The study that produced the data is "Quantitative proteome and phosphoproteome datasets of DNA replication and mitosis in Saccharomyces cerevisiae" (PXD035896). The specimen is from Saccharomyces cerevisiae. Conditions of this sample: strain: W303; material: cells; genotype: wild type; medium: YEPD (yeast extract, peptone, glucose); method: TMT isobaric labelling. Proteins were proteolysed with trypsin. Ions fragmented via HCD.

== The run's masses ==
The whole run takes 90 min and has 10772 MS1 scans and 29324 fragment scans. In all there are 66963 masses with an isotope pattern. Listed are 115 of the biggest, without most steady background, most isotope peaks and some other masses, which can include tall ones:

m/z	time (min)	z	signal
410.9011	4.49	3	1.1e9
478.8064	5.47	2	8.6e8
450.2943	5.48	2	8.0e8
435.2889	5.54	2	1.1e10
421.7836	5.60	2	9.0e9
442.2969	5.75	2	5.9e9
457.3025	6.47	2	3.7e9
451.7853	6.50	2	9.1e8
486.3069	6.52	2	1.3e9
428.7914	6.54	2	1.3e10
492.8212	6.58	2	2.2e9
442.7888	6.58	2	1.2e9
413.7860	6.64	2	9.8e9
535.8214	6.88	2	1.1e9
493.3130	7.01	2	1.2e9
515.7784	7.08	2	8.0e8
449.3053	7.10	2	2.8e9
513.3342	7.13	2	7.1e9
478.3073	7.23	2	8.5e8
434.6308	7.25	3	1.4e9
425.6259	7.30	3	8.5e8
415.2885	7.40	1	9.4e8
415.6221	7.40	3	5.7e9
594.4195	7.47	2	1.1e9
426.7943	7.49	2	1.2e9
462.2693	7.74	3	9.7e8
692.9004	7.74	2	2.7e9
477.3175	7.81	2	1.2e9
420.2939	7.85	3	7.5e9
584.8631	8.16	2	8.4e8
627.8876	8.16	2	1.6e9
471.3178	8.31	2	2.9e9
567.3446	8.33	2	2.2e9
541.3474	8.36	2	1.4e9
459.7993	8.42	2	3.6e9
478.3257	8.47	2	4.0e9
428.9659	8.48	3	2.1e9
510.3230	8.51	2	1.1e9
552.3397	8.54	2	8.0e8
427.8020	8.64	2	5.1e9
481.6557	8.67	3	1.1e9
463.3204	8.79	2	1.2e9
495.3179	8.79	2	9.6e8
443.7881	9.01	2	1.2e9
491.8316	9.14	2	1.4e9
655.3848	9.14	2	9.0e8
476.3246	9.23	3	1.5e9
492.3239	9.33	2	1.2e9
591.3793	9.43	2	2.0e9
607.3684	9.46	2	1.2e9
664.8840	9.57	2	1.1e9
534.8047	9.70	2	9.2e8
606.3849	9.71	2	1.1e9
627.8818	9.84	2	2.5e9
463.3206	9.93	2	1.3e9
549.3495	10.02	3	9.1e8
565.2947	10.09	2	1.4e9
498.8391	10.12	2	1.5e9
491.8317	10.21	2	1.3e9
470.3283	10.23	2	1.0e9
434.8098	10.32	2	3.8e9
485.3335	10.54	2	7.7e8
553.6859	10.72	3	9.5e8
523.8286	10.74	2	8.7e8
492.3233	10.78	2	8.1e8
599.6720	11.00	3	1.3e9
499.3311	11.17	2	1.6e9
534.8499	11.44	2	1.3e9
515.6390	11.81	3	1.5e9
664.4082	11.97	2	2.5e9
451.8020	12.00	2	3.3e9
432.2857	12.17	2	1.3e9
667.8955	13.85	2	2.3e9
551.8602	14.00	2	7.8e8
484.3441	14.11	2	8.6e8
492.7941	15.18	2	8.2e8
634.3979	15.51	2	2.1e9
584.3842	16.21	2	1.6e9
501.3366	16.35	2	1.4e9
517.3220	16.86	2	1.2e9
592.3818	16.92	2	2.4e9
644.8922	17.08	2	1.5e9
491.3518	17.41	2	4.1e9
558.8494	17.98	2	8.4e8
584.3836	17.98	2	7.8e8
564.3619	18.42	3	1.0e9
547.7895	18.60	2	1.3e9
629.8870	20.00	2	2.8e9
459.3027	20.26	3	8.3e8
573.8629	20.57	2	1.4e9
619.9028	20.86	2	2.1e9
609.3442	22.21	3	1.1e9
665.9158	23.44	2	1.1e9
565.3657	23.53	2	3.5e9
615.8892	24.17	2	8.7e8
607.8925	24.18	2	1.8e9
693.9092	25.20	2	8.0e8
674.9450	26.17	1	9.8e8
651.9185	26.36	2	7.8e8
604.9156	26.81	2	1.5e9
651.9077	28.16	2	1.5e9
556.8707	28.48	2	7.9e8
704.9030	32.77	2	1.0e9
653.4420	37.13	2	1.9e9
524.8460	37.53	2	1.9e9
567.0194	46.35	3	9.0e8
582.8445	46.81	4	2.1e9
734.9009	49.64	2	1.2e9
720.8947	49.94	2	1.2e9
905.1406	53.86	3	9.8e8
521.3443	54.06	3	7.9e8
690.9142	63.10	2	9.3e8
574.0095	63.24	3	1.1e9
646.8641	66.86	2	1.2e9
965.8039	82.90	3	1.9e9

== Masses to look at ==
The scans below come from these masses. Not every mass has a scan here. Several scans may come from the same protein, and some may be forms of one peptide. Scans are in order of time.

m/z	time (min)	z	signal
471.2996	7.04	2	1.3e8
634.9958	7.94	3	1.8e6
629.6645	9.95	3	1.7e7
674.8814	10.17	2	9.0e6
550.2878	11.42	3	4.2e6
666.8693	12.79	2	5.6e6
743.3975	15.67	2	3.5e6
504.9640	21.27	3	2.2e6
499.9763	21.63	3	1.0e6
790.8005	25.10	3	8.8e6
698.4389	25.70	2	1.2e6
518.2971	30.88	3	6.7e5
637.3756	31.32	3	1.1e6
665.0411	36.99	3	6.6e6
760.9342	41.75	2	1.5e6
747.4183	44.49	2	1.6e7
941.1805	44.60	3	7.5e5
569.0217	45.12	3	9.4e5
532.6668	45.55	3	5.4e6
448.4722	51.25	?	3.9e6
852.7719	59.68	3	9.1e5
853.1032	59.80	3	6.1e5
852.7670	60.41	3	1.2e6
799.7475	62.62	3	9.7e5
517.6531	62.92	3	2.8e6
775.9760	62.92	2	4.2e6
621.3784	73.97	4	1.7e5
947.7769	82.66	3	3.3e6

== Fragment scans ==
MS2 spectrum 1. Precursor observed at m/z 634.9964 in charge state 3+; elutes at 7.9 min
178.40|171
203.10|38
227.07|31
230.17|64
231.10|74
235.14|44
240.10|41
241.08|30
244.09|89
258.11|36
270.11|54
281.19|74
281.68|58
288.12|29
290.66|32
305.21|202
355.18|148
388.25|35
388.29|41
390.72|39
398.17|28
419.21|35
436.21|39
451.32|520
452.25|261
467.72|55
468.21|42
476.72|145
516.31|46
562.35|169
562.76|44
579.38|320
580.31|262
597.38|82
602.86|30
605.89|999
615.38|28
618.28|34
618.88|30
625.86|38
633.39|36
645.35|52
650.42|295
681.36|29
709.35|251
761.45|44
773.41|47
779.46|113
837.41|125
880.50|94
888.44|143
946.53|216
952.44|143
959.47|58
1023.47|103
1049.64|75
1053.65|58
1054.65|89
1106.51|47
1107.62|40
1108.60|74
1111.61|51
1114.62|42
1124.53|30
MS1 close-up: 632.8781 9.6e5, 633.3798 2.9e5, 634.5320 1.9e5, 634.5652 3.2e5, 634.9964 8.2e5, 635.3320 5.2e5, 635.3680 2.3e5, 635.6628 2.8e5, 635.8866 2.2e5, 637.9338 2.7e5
Shortlist:
1. (tmtpro)-M(ox)QEQDATEAQK(tmtpro)	99%
From: rRNA-processing protein EBP2 (EBP2, P36049)
Marked peaks: {"203.10": "TE-CO internal", "231.10": "TE internal", "240.10": "QE-H2O internal", "244.09": "QD internal", "258.11": "QE internal", "270.11": "DAT-H2O internal", "281.68": "y2-NH3++", "288.12": "DAT internal", "305.21": "intact tag", "451.32": "y1", "452.25": "b1", "516.31": "b2-CH4SO", "562.35": "y2-NH3", "579.38": "y2", "580.31": "b2", "633.39": "y3-NH3", "645.35": "b3-CH4SO", "650.42": "y3", "681.36": "a3", "709.35": "b3", "761.45": "y4-H2O", "773.41": "b4-CH4SO", "779.46": "y4", "837.41": "b4", "880.50": "y5", "888.44": "b5-CH4SO", "952.44": "b5", "959.47": "b6-CH4SO", "1023.47": "b6", "1106.51": "b7-H2O", "1124.53": "b7"}

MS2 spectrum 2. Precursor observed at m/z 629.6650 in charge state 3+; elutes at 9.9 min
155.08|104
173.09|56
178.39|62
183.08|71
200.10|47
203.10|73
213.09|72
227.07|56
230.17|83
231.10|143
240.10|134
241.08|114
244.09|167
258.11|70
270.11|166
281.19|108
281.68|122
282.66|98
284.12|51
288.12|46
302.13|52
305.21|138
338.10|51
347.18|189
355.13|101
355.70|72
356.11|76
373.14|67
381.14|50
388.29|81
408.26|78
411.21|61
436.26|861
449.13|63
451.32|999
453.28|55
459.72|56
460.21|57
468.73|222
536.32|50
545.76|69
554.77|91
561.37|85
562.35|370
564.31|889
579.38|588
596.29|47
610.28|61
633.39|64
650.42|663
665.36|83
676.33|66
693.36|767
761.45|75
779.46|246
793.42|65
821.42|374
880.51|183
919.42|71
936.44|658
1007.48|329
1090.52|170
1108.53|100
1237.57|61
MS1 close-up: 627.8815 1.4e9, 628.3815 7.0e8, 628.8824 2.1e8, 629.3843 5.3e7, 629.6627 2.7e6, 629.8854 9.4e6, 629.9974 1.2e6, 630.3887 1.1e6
Compared with scan 1, the neutral mass is about 15.99 Da lighter. The peaks in common include that scan's y1, y2, y3, y4 and y5. Shifted by that mass: that scan's b1 to 436.26, b2 to 564.31, b3 to 693.36, b4 to 821.42, b5 to 936.44.
Shortlist:
1. (tmtpro)-MQEQDATEAQK(tmtpro)	99%
From: rRNA-processing protein EBP2 (EBP2, P36049)
Marked peaks: {"155.08": "AT-H2O internal", "173.09": "AT internal", "200.10": "AQ internal", "203.10": "TE-CO internal", "213.09": "TE-H2O internal", "231.10": "TE internal", "240.10": "QE-H2O internal", "244.09": "QD internal", "258.11": "QE internal", "270.11": "DAT-H2O internal", "281.68": "y2-NH3++", "284.12": "ATE-H2O internal", "288.12": "DAT internal", "302.13": "ATE internal", "305.21": "intact tag", "355.13": "EQD-H2O internal", "373.14": "EQD internal", "408.26": "a1", "436.26": "b1", "451.32": "y1", "536.32": "a2", "561.37": "y2-H2O", "562.35": "y2-NH3", "564.31": "b2", "579.38": "y2", "633.39": "y3-NH3", "650.42": "y3", "665.36": "a3", "676.33": "b3-NH3", "693.36": "b3", "761.45": "y4-H2O", "779.46": "y4", "793.42": "a4", "821.42": "b4", "880.51": "y5", "919.42": "b5-NH3", "936.44": "b5", "1007.48": "b6", "1090.52": "b7-H2O", "1108.53": "b7", "1237.57": "b8"}

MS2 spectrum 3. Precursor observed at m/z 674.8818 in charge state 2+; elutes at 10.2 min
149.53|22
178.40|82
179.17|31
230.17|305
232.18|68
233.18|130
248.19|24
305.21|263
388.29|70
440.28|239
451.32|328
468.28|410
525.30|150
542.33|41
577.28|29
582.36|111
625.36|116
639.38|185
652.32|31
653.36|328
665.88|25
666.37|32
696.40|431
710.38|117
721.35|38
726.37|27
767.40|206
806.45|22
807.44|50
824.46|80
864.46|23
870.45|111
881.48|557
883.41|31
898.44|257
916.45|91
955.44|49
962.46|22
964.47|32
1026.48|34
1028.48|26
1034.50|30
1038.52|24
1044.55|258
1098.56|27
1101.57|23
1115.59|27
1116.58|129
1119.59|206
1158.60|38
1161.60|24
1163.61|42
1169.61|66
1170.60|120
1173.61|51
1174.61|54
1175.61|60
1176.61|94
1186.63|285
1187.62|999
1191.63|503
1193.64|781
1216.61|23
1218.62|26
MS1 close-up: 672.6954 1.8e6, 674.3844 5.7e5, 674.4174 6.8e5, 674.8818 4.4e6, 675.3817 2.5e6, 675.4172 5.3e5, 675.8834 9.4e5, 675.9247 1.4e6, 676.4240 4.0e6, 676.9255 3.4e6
Shortlist:
1. (tmtpro)-YGQGGMK(tmtpro)	99%
From: rRNA-processing protein EBP2 (EBP2, P36049)
Marked peaks: {"305.21": "intact tag", "440.28": "a1", "451.32": "y1", "468.28": "b1", "525.30": "b2", "582.36": "y2", "625.36": "a3", "639.38": "y3", "653.36": "b3", "665.88": "precursor-H2O++", "666.37": "precursor-NH3++", "696.40": "y4", "710.38": "b4", "767.40": "b5", "807.44": "y5-NH3", "824.46": "y5", "864.46": "y6-NH3", "870.45": "a6", "881.48": "y6", "898.44": "b6"}

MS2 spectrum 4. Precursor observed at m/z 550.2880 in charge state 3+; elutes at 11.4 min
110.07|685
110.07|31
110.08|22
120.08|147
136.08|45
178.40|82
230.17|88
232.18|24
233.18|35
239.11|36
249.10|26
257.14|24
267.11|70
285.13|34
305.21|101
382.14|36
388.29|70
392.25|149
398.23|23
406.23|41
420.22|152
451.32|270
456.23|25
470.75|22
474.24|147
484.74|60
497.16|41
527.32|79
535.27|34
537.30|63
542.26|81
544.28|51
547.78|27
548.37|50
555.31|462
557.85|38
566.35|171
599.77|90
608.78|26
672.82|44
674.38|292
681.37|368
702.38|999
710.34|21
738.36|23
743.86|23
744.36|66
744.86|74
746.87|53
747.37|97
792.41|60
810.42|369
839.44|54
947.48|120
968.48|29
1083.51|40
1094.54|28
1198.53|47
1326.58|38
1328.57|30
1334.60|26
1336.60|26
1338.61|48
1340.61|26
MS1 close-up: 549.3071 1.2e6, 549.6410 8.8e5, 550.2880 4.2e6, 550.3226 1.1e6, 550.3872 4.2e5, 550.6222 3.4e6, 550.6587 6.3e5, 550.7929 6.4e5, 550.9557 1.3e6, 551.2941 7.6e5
Shortlist:
1. (tmtpro)-SYFHEDDK(tmtpro)	99%
From: Triosephosphate isomerase (TPI1, P00942)
Marked peaks: {"110.07": "imm H", "120.08": "imm F", "136.08": "imm Y", "239.11": "HE-CO internal", "249.10": "HE-H2O internal", "257.14": "FH-CO internal", "267.11": "HE internal", "285.13": "FH internal", "305.21": "intact tag", "382.14": "HED internal", "392.25": "b1", "420.22": "b4++", "451.32": "y1", "474.24": "y5++", "484.74": "b5++", "497.16": "HEDD internal", "527.32": "a2", "537.30": "b2-H2O", "542.26": "b6++", "544.28": "precursor-H2O+++", "547.78": "y6++", "555.31": "b2", "566.35": "y2", "599.77": "b7++", "674.38": "a3", "681.37": "y3", "702.38": "b3", "792.41": "y4-H2O", "810.42": "y4", "839.44": "b4", "947.48": "y5", "968.48": "b5", "1083.51": "b6", "1094.54": "y6", "1198.53": "b7"}

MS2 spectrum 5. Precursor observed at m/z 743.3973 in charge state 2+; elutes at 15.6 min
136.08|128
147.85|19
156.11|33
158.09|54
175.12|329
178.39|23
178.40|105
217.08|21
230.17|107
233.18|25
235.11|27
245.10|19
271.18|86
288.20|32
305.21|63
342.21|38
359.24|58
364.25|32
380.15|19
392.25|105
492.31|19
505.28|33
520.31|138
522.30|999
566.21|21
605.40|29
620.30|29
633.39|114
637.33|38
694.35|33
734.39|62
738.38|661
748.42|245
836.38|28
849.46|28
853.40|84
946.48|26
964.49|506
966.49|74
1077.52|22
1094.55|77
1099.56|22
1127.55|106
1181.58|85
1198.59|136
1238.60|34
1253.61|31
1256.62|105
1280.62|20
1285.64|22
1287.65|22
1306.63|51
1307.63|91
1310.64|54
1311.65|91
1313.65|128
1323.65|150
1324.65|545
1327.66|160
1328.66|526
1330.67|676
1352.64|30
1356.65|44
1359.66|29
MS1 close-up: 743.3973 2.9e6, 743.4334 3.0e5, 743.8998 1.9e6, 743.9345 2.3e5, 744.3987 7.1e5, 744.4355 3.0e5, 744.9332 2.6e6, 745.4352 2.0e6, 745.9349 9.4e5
Shortlist:
1. (tmtpro)-SQIDTDYALR	99%
From: APC/C-CDH1 modulator 1 (ACM1, Q08981)
Marked peaks: {"136.08": "imm Y", "158.09": "y1-NH3", "175.12": "y1", "217.08": "DT internal", "235.11": "YA internal", "271.18": "y2-NH3", "288.20": "y2", "305.21": "intact tag", "342.21": "y3-NH3", "359.24": "y3", "364.25": "a1", "380.15": "TDY internal", "392.25": "b1", "492.31": "a2", "505.28": "y4-NH3", "520.31": "b2", "522.30": "y4", "605.40": "a3", "620.30": "y5-NH3", "633.39": "b3", "637.33": "y5", "734.39": "precursor-H2O++", "738.38": "y6", "748.42": "b4", "836.38": "y7-NH3", "849.46": "b5", "853.40": "y7", "946.48": "b6-H2O", "964.49": "b6", "966.49": "y8", "1077.52": "y9-NH3", "1094.55": "y9", "1099.56": "a7", "1127.55": "b7", "1198.59": "b8"}

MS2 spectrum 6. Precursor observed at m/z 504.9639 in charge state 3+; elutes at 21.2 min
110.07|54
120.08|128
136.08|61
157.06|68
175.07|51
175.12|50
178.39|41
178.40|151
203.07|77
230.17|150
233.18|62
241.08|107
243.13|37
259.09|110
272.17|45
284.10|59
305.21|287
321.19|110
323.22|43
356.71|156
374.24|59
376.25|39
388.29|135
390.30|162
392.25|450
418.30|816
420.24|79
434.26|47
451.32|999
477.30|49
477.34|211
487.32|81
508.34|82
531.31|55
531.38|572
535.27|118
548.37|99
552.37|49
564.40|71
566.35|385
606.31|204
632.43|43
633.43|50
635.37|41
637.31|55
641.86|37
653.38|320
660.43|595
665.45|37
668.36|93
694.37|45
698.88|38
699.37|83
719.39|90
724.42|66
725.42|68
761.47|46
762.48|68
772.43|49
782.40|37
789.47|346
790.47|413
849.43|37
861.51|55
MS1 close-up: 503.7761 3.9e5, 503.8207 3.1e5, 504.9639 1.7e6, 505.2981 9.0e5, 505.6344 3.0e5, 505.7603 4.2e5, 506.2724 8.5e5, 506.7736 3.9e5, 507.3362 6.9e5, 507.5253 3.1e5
Shortlist:
1. (tmtpro)-LIEEASDK(tmtpro)	99%
From: rRNA-processing protein EBP2 (EBP2, P36049)
Marked peaks: {"175.07": "SD-CO internal", "203.07": "SD internal", "241.08": "EE-H2O internal", "243.13": "IE internal", "259.09": "EE internal", "305.21": "intact tag", "390.30": "a1", "418.30": "b1", "451.32": "y1", "531.38": "b2", "566.35": "y2", "632.43": "a3", "635.37": "y3-H2O", "653.38": "y3", "660.43": "b3", "724.42": "y4", "761.47": "a4", "789.47": "b4"}

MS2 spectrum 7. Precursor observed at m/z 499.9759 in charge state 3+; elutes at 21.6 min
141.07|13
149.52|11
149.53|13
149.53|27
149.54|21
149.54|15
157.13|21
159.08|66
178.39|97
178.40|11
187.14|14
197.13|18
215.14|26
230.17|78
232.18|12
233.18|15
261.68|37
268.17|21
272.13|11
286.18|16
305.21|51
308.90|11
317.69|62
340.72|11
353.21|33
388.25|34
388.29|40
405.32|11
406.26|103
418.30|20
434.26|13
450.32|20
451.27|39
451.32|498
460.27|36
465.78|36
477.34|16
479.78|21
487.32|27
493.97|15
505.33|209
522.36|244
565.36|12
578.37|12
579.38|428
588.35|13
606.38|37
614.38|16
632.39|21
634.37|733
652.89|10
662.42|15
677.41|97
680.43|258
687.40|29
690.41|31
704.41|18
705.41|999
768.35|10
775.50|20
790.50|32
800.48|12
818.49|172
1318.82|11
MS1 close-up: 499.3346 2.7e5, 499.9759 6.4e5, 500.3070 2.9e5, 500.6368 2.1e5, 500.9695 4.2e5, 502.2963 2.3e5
Shortlist:
1. (tmtpro)-TVEALTGAK(tmtpro)	99%
From: 2-isopropylmalate synthase (LEU4, P06208) (or a close relative)
Marked peaks: {"141.07": "TG-H2O internal", "159.08": "TG internal", "187.14": "LT-CO internal", "197.13": "LT-H2O internal", "215.14": "LT internal", "261.68": "y2++", "268.17": "ALT-H2O internal", "286.18": "ALT internal", "305.21": "intact tag", "340.72": "y4++", "388.25": "y5-H2O++", "406.26": "b1", "451.32": "y1", "477.34": "a2", "487.32": "b2-H2O", "493.97": "precursor-H2O+++", "505.33": "b2", "522.36": "y2", "579.38": "y3", "606.38": "a3", "634.37": "b3", "662.42": "y4-H2O", "677.41": "a4", "680.43": "y4", "687.40": "b4-H2O", "705.41": "b4", "775.50": "y5-H2O", "790.50": "a5", "800.48": "b5-H2O", "818.49": "b5"}

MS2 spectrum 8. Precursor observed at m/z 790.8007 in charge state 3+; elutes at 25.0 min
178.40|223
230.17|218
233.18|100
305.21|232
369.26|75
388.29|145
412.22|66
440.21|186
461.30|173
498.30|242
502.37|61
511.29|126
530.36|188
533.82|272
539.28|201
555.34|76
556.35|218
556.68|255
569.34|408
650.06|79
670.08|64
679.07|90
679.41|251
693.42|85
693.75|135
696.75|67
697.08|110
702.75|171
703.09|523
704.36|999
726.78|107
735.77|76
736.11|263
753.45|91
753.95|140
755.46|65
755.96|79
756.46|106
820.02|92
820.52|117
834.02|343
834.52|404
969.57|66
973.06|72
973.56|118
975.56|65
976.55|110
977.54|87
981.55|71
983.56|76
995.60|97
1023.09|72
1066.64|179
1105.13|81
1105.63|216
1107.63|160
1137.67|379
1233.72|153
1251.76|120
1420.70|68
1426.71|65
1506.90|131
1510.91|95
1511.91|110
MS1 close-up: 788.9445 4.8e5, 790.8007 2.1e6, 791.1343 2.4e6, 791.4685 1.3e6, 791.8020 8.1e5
Shortlist:
1. (tmtpro)-K(tmtpro)EEAAPK(tmtpro)PPSSAVF	65%
2. another sequence or form	35%
From: Ran-specific GTPase-activating protein 1 (YRB1, P41920), if the peptide is right
Marked peaks: {"305.21": "intact tag", "369.26": "b1++", "440.21": "PPSSA internal", "498.30": "b3++", "533.82": "b4++", "539.28": "PPSSAV internal", "569.34": "b5++", "704.36": "y7", "834.02": "b7++", "834.52": "b7++ isotope", "995.60": "b3", "1066.64": "b4", "1137.67": "b5", "1233.72": "y9"}

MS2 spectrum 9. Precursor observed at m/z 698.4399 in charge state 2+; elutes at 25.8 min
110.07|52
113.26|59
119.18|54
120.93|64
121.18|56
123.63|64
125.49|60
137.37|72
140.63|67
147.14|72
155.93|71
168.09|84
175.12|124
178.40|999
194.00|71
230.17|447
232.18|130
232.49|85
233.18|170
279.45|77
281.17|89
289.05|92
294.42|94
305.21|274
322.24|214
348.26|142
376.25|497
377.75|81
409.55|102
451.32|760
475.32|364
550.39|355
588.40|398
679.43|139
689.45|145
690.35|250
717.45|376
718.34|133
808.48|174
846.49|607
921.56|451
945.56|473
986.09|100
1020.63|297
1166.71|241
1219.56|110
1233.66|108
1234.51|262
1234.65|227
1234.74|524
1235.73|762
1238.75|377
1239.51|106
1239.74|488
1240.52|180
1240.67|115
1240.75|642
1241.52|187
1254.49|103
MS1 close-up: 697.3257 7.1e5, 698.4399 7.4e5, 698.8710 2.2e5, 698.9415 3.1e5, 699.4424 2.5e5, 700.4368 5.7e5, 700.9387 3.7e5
Shortlist:
1. (tmtpro)-AVLEEVK(tmtpro)	99%
From: Triosephosphate isomerase (TPI1, P00942)
Marked peaks: {"305.21": "intact tag", "348.26": "a1", "376.25": "b1", "451.32": "y1", "475.32": "b2", "550.39": "y2", "588.40": "b3", "679.43": "y3", "689.45": "a4", "717.45": "b4", "808.48": "y4", "846.49": "b5", "921.56": "y5", "945.56": "b6", "1020.63": "y6"}

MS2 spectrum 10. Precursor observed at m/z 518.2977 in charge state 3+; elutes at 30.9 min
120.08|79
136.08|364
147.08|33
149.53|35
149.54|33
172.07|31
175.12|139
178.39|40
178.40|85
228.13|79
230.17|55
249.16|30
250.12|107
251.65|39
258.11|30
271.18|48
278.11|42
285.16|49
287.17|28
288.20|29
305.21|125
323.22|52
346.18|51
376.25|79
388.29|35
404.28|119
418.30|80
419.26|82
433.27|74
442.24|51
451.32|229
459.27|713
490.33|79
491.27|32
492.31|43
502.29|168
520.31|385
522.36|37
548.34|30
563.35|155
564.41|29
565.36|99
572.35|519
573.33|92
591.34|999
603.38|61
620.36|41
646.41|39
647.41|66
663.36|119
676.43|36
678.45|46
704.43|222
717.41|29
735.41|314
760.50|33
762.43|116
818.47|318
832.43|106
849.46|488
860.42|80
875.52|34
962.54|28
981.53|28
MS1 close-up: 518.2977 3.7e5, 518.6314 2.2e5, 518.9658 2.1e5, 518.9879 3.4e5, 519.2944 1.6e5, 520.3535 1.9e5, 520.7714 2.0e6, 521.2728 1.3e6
Shortlist:
1. (tmtpro)-AGSAINYIGNIR	99%
From: Homocitrate dehydratase, mitochondrial (ACO2, P39533)
Marked peaks: {"136.08": "imm Y", "172.07": "GN internal", "175.12": "y1", "228.13": "IN internal", "250.12": "NY-CO internal", "271.18": "y2-NH3", "278.11": "NY internal", "285.16": "IGN internal", "288.20": "y2", "305.21": "intact tag", "376.25": "b1", "433.27": "b2", "442.24": "y4-NH3", "459.27": "y4", "492.31": "a3", "502.29": "b3-H2O", "520.31": "b3", "563.35": "a4", "572.35": "y5", "573.33": "b4-H2O", "591.34": "b4", "676.43": "a5", "704.43": "b5", "735.41": "y6", "818.47": "b6", "832.43": "y7-NH3", "849.46": "y7", "962.54": "y8", "981.53": "b7"}

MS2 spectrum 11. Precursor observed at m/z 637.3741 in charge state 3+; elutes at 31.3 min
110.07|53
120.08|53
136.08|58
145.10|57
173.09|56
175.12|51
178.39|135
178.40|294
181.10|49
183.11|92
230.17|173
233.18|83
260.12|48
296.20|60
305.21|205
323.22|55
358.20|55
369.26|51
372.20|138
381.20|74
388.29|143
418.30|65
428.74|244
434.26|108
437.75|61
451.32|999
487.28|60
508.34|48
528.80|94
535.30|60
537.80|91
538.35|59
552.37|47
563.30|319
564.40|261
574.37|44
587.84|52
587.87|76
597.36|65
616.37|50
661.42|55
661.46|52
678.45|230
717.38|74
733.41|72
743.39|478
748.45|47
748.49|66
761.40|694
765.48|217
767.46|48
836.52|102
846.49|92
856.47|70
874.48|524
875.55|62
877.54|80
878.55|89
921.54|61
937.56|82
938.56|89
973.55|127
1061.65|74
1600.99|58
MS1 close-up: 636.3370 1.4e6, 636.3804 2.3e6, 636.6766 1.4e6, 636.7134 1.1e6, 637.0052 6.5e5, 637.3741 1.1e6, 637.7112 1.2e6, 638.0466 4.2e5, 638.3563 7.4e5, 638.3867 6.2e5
Shortlist:
1. (tmtpro)-EEPTIVTASNLK(tmtpro)	99%
From: rRNA-processing protein EBP2 (EBP2, P36049)
Marked peaks: {"145.10": "TA-CO internal", "173.09": "TA internal", "260.12": "TAS internal", "305.21": "intact tag", "434.26": "b1", "451.32": "y1", "535.30": "a2", "563.30": "b2", "564.40": "y2", "661.42": "y3-NH3", "678.45": "y3", "733.41": "a4", "743.39": "b4-H2O", "748.45": "y4-NH3", "761.40": "b4", "765.48": "y4", "836.52": "y5", "846.49": "a5", "856.47": "b5-H2O", "874.48": "b5", "937.56": "y6", "938.56": "y6 isotope", "973.55": "b6"}

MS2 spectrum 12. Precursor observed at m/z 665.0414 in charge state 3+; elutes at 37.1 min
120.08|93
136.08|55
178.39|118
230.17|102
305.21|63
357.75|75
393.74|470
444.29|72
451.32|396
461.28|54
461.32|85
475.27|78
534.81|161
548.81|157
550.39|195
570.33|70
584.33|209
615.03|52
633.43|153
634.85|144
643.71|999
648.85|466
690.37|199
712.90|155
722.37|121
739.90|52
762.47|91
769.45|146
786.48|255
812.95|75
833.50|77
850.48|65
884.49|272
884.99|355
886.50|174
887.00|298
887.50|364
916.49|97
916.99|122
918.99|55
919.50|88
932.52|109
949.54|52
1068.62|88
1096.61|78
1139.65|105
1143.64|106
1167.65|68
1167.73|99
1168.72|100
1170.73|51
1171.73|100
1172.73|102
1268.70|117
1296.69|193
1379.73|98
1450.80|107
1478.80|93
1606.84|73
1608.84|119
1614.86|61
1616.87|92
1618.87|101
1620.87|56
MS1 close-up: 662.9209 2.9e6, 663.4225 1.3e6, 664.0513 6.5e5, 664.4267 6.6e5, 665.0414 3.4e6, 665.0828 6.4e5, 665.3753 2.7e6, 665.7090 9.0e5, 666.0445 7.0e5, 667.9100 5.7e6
Shortlist:
1. (tmtpro)-RPLDYFAEM(ox)VK(tmtpro)	99%
From: rRNA-processing protein EBP2 (EBP2, P36049)
Marked peaks: {"120.08": "imm F", "136.08": "imm Y", "305.21": "intact tag", "393.74": "b4++", "451.32": "y1", "461.32": "b1", "475.27": "b5++", "548.81": "b6++", "550.39": "y2", "584.33": "b7++", "633.43": "y3-CH4SO", "643.71": "precursor-CH4SO+++", "648.85": "b8++", "722.37": "b9++", "762.47": "y4-CH4SO", "769.45": "b4-NH3", "786.48": "b4", "833.50": "y5-CH4SO", "932.52": "b5-NH3", "949.54": "b5", "1068.62": "a6", "1096.61": "b6", "1139.65": "a7", "1143.64": "y7-CH4SO", "1167.65": "b7", "1268.70": "a8", "1296.69": "b8", "1379.73": "b9-CH4SO", "1478.80": "b10-CH4SO"}

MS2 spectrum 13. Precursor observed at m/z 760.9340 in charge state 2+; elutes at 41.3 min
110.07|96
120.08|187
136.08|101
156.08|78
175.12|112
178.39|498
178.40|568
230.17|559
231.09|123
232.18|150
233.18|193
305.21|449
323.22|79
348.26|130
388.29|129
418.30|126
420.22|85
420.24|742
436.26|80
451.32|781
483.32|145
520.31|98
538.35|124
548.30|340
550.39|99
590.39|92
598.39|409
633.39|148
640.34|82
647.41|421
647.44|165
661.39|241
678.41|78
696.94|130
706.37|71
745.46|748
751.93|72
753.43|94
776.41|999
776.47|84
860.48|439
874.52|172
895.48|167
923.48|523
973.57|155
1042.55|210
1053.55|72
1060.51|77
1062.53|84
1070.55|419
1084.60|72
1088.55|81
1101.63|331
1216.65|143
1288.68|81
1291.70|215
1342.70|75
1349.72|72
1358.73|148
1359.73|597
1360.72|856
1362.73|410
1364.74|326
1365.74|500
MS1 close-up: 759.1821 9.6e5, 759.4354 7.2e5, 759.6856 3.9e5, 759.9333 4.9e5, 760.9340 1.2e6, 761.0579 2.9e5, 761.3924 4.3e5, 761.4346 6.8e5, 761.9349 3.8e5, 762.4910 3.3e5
Shortlist:
1. (tmtpro)-DQIDFFK(tmtpro)	99%
From: Homocitrate dehydratase, mitochondrial (ACO2, P39533)
Marked peaks: {"120.08": "imm F", "305.21": "intact tag", "420.24": "b1", "451.32": "y1", "520.31": "a2", "548.30": "b2", "598.39": "y2", "633.39": "a3", "661.39": "b3", "745.46": "y3", "751.93": "precursor-H2O++", "776.41": "b4", "860.48": "y4", "895.48": "a5", "923.48": "b5", "973.57": "y5", "1042.55": "a6", "1070.55": "b6", "1084.60": "y6-NH3", "1101.63": "y6"}

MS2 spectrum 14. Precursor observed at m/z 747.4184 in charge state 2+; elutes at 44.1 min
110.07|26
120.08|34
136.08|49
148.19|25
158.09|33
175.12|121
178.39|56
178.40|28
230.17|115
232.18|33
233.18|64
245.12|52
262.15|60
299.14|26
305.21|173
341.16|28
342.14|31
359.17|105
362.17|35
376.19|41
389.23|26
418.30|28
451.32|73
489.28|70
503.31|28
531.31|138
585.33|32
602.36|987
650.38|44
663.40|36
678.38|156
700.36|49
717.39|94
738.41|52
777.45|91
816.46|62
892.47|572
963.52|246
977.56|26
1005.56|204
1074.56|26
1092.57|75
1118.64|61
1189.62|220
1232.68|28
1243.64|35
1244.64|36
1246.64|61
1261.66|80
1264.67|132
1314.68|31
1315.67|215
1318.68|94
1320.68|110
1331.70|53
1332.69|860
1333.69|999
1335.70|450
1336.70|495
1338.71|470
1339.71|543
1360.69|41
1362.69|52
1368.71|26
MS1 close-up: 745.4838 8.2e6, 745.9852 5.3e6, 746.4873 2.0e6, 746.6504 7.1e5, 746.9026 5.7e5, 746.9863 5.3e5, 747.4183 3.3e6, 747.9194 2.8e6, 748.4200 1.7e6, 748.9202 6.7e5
Shortlist:
1. (tmtpro)-PEFVDIINSR	99%
From: Triosephosphate isomerase (TPI1, P00942)
Marked peaks: {"120.08": "imm F", "158.09": "y1-NH3", "175.12": "y1", "245.12": "y2-NH3", "262.15": "y2", "305.21": "intact tag", "359.17": "y3-NH3", "362.17": "FVD internal", "376.19": "y3", "489.28": "y4", "503.31": "a2", "531.31": "b2", "585.33": "y5-NH3", "602.36": "y5", "650.38": "a3", "678.38": "b3", "700.36": "y6-NH3", "717.39": "y6", "738.41": "precursor-H2O++", "777.45": "b4", "816.46": "y7", "892.47": "b5", "963.52": "y8", "977.56": "a6", "1005.56": "b6", "1074.56": "y9-H2O", "1092.57": "y9", "1118.64": "b7", "1232.68": "b8"}

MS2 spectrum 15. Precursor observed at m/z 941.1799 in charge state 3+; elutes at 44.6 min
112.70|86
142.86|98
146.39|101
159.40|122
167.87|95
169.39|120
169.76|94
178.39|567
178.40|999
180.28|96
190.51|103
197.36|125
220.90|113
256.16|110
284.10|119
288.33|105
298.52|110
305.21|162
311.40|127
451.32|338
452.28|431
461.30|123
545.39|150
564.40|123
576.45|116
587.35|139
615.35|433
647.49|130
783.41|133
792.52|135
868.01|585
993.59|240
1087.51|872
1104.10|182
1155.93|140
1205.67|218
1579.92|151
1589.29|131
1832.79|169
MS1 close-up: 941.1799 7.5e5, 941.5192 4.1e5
Shortlist:
1. (tmtpro)-FYPEMDPK(tmtpro)PDSNVEIK(tmtpro)	99%
From: Homocitrate dehydratase, mitochondrial (ACO2, P39533)
Marked peaks: {"305.21": "intact tag", "451.32": "y1", "452.28": "b1", "564.40": "y2", "587.35": "a2", "615.35": "b2", "792.52": "y4", "868.01": "y10++", "993.59": "y6", "1087.51": "b6", "1104.10": "y14++", "1205.67": "y8"}

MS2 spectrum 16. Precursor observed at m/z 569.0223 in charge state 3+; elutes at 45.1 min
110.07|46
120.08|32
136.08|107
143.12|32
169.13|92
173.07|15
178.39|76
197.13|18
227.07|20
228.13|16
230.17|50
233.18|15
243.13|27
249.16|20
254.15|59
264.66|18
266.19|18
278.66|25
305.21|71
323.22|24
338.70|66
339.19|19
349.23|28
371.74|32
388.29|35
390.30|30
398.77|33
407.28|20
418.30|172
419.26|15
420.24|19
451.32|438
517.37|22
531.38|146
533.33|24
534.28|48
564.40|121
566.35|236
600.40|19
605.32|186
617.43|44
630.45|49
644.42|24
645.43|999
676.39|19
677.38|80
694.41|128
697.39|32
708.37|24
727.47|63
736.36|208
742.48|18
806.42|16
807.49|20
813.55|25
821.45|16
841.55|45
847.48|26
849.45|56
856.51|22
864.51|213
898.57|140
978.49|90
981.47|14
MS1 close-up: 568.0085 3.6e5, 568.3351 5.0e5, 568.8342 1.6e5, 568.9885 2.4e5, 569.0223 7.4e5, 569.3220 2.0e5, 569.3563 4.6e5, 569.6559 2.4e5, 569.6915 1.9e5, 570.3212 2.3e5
Shortlist:
1. (tmtpro)-LLNPVGLQDK(tmtpro)	99%
From: Phosphoacetylglucosamine mutase (PCM1, P38628)
Marked peaks: {"169.13": "PV-CO internal", "197.13": "PV internal", "228.13": "LN internal", "254.15": "PVG internal", "305.21": "intact tag", "338.70": "y3-H2O++", "339.19": "y3-NH3++", "390.30": "a1", "418.30": "b1", "451.32": "y1", "531.38": "b2", "566.35": "y2", "617.43": "a3", "645.43": "b3", "676.39": "y3-H2O", "677.38": "y3-NH3", "694.41": "y3", "742.48": "b4", "807.49": "y4", "813.55": "a5", "841.55": "b5", "847.48": "y5-NH3", "864.51": "y5", "898.57": "b6"}

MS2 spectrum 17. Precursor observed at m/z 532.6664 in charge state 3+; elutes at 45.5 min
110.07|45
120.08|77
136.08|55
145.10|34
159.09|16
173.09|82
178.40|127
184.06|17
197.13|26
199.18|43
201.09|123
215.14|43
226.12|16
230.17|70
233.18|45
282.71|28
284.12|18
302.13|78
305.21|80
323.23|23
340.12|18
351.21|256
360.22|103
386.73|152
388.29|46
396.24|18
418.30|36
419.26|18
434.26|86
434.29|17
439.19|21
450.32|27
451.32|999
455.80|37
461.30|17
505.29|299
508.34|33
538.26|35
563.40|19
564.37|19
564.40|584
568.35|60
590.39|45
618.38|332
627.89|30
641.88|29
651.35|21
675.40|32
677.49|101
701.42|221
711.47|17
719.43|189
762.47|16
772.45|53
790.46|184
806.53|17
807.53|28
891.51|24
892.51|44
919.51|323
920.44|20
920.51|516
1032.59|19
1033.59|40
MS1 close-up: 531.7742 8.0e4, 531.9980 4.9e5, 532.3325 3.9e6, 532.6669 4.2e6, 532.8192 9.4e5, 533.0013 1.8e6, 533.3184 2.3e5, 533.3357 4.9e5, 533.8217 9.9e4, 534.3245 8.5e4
Shortlist:
1. (tmtpro)-EAITAELLK(tmtpro)	99%
From: Homeobox protein YHP1 (YHP1, Q04116)
Marked peaks: {"145.10": "TA-CO internal", "173.09": "TA internal", "197.13": "IT-H2O internal", "201.09": "AE internal", "215.14": "IT internal", "282.71": "y2++", "284.12": "TAE-H2O internal", "302.13": "TAE internal", "305.21": "intact tag", "434.26": "b1", "434.29": "y1-NH3", "451.32": "y1", "505.29": "b2", "564.40": "y2", "590.39": "a3", "618.38": "b3", "677.49": "y3", "701.42": "b4-H2O", "719.43": "b4", "762.47": "a5", "772.45": "b5-H2O", "790.46": "b5", "806.53": "y4", "891.51": "a6", "919.51": "b6", "1032.59": "b7"}

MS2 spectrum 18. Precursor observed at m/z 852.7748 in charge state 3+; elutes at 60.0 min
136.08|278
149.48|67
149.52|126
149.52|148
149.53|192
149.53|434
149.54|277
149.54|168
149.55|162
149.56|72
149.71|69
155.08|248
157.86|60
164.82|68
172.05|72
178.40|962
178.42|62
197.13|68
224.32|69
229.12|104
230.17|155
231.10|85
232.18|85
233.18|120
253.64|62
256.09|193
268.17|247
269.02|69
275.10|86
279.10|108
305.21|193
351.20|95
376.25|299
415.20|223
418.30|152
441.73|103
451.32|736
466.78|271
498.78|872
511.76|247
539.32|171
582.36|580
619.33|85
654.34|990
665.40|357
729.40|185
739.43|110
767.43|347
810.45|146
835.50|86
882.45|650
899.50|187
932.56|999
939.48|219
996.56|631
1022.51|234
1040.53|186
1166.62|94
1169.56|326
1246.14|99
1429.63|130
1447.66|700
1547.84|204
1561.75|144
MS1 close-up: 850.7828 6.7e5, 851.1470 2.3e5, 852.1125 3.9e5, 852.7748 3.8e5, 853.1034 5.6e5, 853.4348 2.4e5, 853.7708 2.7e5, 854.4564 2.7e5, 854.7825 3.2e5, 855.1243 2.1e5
Shortlist:
1. (tmtpro)-AYDLDGTEYDIPGLM(ox)MK(tmtpro)	90%
From: Homocitrate dehydratase, mitochondrial (ACO2, P39533)
Marked peaks: {"136.08": "imm Y", "155.08": "PG internal", "229.12": "DL internal", "231.10": "TE internal", "268.17": "IPG internal", "279.10": "YD internal", "305.21": "intact tag", "376.25": "b1", "415.20": "PGLM(ox) internal", "451.32": "y1", "466.78": "y6-CH4SO++", "498.78": "y6++", "539.32": "b2", "582.36": "y2", "654.34": "b3", "665.40": "y3-CH4SO", "729.40": "y3", "739.43": "a4", "767.43": "b4", "835.50": "y5-CH4SO", "882.45": "b5", "899.50": "y5", "932.56": "y6-CH4SO", "939.48": "b6", "996.56": "y6", "1022.51": "b7-H2O", "1040.53": "b7", "1169.56": "b8", "1447.66": "b10"}

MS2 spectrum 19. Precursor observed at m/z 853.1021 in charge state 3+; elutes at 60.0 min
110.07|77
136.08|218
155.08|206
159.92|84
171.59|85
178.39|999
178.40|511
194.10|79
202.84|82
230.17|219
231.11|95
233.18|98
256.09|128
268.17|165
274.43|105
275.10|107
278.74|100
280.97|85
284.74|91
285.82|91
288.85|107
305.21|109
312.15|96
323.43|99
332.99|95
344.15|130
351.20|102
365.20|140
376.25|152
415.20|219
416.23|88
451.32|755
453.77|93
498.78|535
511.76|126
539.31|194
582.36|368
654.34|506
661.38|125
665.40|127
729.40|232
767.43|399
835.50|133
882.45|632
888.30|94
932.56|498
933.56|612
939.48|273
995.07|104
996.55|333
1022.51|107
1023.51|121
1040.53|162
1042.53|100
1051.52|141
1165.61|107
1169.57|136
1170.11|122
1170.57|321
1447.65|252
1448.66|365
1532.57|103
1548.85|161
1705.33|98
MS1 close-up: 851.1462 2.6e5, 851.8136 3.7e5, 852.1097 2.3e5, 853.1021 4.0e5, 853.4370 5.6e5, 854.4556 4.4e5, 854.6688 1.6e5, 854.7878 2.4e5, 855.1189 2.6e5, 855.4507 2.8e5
Shortlist:
1. (tmtpro)-AYDLDGTEYDIPGLM(ox)MK(tmtpro) with an M+1 precursor	99%
From: Homocitrate dehydratase, mitochondrial (ACO2, P39533)
Marked peaks: {"136.08": "imm Y", "155.08": "PG internal", "268.17": "IPG internal", "305.21": "intact tag", "344.15": "DLD internal", "365.20": "y3++", "376.25": "b1", "415.20": "PGLM(ox) internal", "451.32": "y1", "498.78": "y6++", "539.31": "b2", "582.36": "y2", "654.34": "b3", "665.40": "y3-CH4SO", "729.40": "y3", "767.43": "b4", "835.50": "y5-CH4SO", "882.45": "b5", "932.56": "y6-CH4SO", "933.56": "y6-CH4SO isotope", "939.48": "b6", "996.55": "y6", "1022.51": "b7-H2O", "1023.51": "b7-H2O isotope", "1040.53": "b7", "1169.57": "b8", "1170.57": "b8 isotope", "1447.65": "b10", "1448.66": "b10 isotope"}

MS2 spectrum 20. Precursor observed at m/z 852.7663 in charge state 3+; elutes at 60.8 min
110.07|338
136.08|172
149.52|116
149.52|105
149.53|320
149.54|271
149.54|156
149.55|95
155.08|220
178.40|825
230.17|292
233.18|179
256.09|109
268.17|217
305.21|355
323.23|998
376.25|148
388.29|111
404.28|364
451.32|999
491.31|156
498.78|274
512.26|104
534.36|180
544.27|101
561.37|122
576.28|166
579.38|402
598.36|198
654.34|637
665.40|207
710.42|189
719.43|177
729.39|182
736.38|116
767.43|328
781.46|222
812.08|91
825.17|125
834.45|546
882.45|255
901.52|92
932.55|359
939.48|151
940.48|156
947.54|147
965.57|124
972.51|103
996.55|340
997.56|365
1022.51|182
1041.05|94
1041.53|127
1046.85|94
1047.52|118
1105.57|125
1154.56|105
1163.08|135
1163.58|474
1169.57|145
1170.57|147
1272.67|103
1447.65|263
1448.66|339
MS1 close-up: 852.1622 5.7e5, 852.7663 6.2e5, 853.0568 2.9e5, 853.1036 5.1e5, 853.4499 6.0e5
The same precursor as scan 18. A modification may sit on another residue here, which would move the fragments between the two sites. The peaks in common include scan 18's b5, b6, b8, b10, y1, y3, y6 and y6++.
Shortlist:
1. (tmtpro)-AYDLDGTEYDIPGLMM(ox)K(tmtpro)	98%
From: Homocitrate dehydratase, mitochondrial (ACO2, P39533)
Marked peaks: {"136.08": "imm Y", "268.17": "IPG internal", "305.21": "intact tag", "376.25": "b1", "451.32": "y1", "498.78": "y6++", "534.36": "y2-CH4SO", "598.36": "y2", "654.34": "b3", "665.40": "y3-CH4SO", "729.39": "y3", "767.43": "b4", "882.45": "b5", "932.55": "y6-CH4SO", "939.48": "b6", "940.48": "b6 isotope", "996.55": "y6", "997.56": "y6 isotope", "1022.51": "b7-H2O", "1169.57": "b8", "1170.57": "b8 isotope", "1447.65": "b10", "1448.66": "b10 isotope"}

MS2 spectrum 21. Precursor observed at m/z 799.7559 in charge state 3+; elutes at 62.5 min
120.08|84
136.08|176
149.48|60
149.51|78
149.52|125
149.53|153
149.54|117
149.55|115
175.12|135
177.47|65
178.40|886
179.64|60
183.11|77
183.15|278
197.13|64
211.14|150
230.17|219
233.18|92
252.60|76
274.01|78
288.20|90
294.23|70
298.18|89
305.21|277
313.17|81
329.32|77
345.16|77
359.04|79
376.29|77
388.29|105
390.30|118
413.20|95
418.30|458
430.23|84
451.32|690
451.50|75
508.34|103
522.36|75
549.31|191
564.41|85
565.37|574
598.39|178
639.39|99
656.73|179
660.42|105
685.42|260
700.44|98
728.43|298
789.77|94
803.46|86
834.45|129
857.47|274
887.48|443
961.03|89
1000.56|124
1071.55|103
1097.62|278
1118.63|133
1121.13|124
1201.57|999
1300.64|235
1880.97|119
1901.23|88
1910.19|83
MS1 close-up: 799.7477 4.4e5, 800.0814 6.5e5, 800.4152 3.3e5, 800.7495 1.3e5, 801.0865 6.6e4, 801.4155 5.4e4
Shortlist:
1. (tmtpro)-LFYENDDVPLSDSFK(tmtpro)	99%
From: ATP-dependent helicase ULS1 (ULS1, Q08562)
Marked peaks: {"120.08": "imm F", "136.08": "imm Y", "183.15": "PL-CO internal", "197.13": "VP internal", "211.14": "PL internal", "298.18": "PLS internal", "305.21": "intact tag", "390.30": "a1", "413.20": "PLSD internal", "418.30": "b1", "451.32": "y1", "549.31": "y7++", "565.37": "b2", "598.39": "y2", "685.42": "y3", "700.44": "a3", "728.43": "b3", "857.47": "b4", "887.48": "y5", "1000.56": "y6", "1097.62": "y7", "1201.57": "b7", "1300.64": "b8"}

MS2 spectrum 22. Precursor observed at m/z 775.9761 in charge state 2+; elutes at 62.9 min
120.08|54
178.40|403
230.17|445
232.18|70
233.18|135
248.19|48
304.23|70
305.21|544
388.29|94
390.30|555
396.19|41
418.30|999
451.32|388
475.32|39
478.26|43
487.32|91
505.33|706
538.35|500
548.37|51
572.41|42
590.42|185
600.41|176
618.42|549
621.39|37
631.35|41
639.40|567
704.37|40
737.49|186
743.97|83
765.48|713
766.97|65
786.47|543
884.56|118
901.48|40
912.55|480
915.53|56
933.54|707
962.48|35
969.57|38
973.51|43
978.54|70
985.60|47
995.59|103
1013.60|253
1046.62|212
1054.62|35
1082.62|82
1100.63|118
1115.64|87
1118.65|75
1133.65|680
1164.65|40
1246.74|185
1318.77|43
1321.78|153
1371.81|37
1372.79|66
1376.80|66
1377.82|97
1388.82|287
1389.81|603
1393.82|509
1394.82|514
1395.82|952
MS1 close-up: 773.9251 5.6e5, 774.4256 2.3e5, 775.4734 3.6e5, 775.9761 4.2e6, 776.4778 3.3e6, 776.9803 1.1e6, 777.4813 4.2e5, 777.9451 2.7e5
Shortlist:
1. (tmtpro)-ISIFFTSK(tmtpro)	99%
From: APC/C-CDH1 modulator 1 (ACM1, Q08981)
Marked peaks: {"120.08": "imm F", "305.21": "intact tag", "390.30": "a1", "396.19": "FFT internal", "418.30": "b1", "451.32": "y1", "487.32": "b2-H2O", "505.33": "b2", "538.35": "y2", "590.42": "a3", "600.41": "b3-H2O", "618.42": "b3", "621.39": "y3-H2O", "639.40": "y3", "737.49": "a4", "765.48": "b4", "766.97": "precursor-H2O++", "786.47": "y4", "884.56": "a5", "912.55": "b5", "915.53": "y5-H2O", "933.54": "y5", "985.60": "a6", "995.59": "b6-H2O", "1013.60": "b6", "1046.62": "y6", "1082.62": "b7-H2O", "1100.63": "b7", "1115.64": "y7-H2O", "1133.65": "y7"}

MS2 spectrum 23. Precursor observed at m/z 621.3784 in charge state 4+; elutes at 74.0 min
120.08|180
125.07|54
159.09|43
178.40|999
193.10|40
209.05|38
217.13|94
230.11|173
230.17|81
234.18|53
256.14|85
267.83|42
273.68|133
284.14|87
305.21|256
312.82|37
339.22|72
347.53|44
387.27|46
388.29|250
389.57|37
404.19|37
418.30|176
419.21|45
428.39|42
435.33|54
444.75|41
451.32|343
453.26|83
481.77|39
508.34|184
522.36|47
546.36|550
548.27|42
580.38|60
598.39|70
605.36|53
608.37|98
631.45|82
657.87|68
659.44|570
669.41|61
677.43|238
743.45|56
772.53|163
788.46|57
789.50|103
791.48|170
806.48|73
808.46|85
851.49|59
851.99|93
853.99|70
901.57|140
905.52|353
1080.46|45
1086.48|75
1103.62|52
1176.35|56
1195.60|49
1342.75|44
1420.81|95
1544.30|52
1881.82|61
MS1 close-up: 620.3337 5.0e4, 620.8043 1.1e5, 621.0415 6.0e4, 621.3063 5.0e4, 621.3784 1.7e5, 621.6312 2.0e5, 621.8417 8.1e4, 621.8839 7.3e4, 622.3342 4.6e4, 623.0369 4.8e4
Shortlist:
1. (tmtpro)-LQLLEPFK(tmtpro)PWNGK(tmtpro)	99%
From: Homocitrate dehydratase, mitochondrial (ACO2, P39533)
Marked peaks: {"120.08": "imm F", "159.09": "imm W", "256.14": "PW-CO internal", "284.14": "PW internal", "305.21": "intact tag", "418.30": "b1", "444.75": "y5-NH3++", "451.32": "y1", "453.26": "y5++", "508.34": "y2", "546.36": "b2", "580.38": "FK(tmtpro) internal", "605.36": "y3-NH3", "631.45": "a3", "659.44": "b3", "669.41": "y6++", "677.43": "PFK(tmtpro) internal", "772.53": "b4", "789.50": "b8++", "791.48": "y8++", "806.48": "EPFK(tmtpro) internal", "808.46": "y4", "901.57": "b5", "905.52": "y5"}

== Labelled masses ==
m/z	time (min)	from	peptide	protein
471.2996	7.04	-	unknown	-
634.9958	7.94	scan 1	(tmtpro)-M(ox)QEQDATEAQK(tmtpro)	EBP2
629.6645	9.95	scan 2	(tmtpro)-MQEQDATEAQK(tmtpro)	EBP2
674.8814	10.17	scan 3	(tmtpro)-YGQGGMK(tmtpro)	EBP2
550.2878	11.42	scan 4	(tmtpro)-SYFHEDDK(tmtpro)	TPI1
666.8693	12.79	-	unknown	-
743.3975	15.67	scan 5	(tmtpro)-SQIDTDYALR	ACM1
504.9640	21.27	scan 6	(tmtpro)-LIEEASDK(tmtpro)	EBP2
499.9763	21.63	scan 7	(tmtpro)-TVEALTGAK(tmtpro)	LEU4 (or a close relative)
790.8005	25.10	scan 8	(tmtpro)-K(tmtpro)EEAAPK(tmtpro)PPSSAVF (uncertain)	YRB1, if the peptide is right
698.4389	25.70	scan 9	(tmtpro)-AVLEEVK(tmtpro)	TPI1
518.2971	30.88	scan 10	(tmtpro)-AGSAINYIGNIR	ACO2
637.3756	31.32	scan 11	(tmtpro)-EEPTIVTASNLK(tmtpro)	EBP2
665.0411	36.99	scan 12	(tmtpro)-RPLDYFAEM(ox)VK(tmtpro)	EBP2
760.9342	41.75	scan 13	(tmtpro)-DQIDFFK(tmtpro)	ACO2
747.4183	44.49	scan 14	(tmtpro)-PEFVDIINSR	TPI1
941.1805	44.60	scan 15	(tmtpro)-FYPEMDPK(tmtpro)PDSNVEIK(tmtpro)	ACO2
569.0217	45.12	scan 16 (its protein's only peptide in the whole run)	(tmtpro)-LLNPVGLQDK(tmtpro)	PCM1 (rests on one peptide)
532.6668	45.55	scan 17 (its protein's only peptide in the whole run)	(tmtpro)-EAITAELLK(tmtpro)	YHP1 (rests on one peptide)
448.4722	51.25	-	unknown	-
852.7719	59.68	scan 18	(tmtpro)-AYDLDGTEYDIPGLM(ox)MK(tmtpro)	ACO2
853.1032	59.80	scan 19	(tmtpro)-AYDLDGTEYDIPGLM(ox)MK(tmtpro) with an M+1 precursor	ACO2
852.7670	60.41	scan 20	(tmtpro)-AYDLDGTEYDIPGLMM(ox)K(tmtpro)	ACO2
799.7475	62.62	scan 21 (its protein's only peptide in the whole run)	(tmtpro)-LFYENDDVPLSDSFK(tmtpro)	ULS1 (rests on one peptide)
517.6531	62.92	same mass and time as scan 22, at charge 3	(tmtpro)-ISIFFTSK(tmtpro)	ACM1
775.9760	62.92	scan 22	(tmtpro)-ISIFFTSK(tmtpro)	ACM1
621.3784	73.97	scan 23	(tmtpro)-LQLLEPFK(tmtpro)PWNGK(tmtpro)	ACO2
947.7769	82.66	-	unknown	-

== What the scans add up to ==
- Scans 1, 2, 3, 6, 11 and 12: 5 peptides of rRNA-processing protein EBP2 (EBP2, P36049). These scans cover residues 38-49, 91-101, 270-280, 292-299 and 383-389 of its 427 residues.
- Scans 4, 9 and 14: 3 peptides of Triosephosphate isomerase (TPI1, P00942). These scans cover residues 100-107, 149-155 and 238-247 of its 248 residues.
- Scans 5 and 22: 2 peptides of APC/C-CDH1 modulator 1 (ACM1, Q08981). These scans cover residues 37-46 and 168-175 of its 209 residues.
- Scans 10, 13, 15, 18, 19, 20 and 23: 5 peptides of Homocitrate dehydratase, mitochondrial (ACO2, P39533). These scans cover residues 546-561, 569-581, 635-651 and 768-786 of its 789 residues.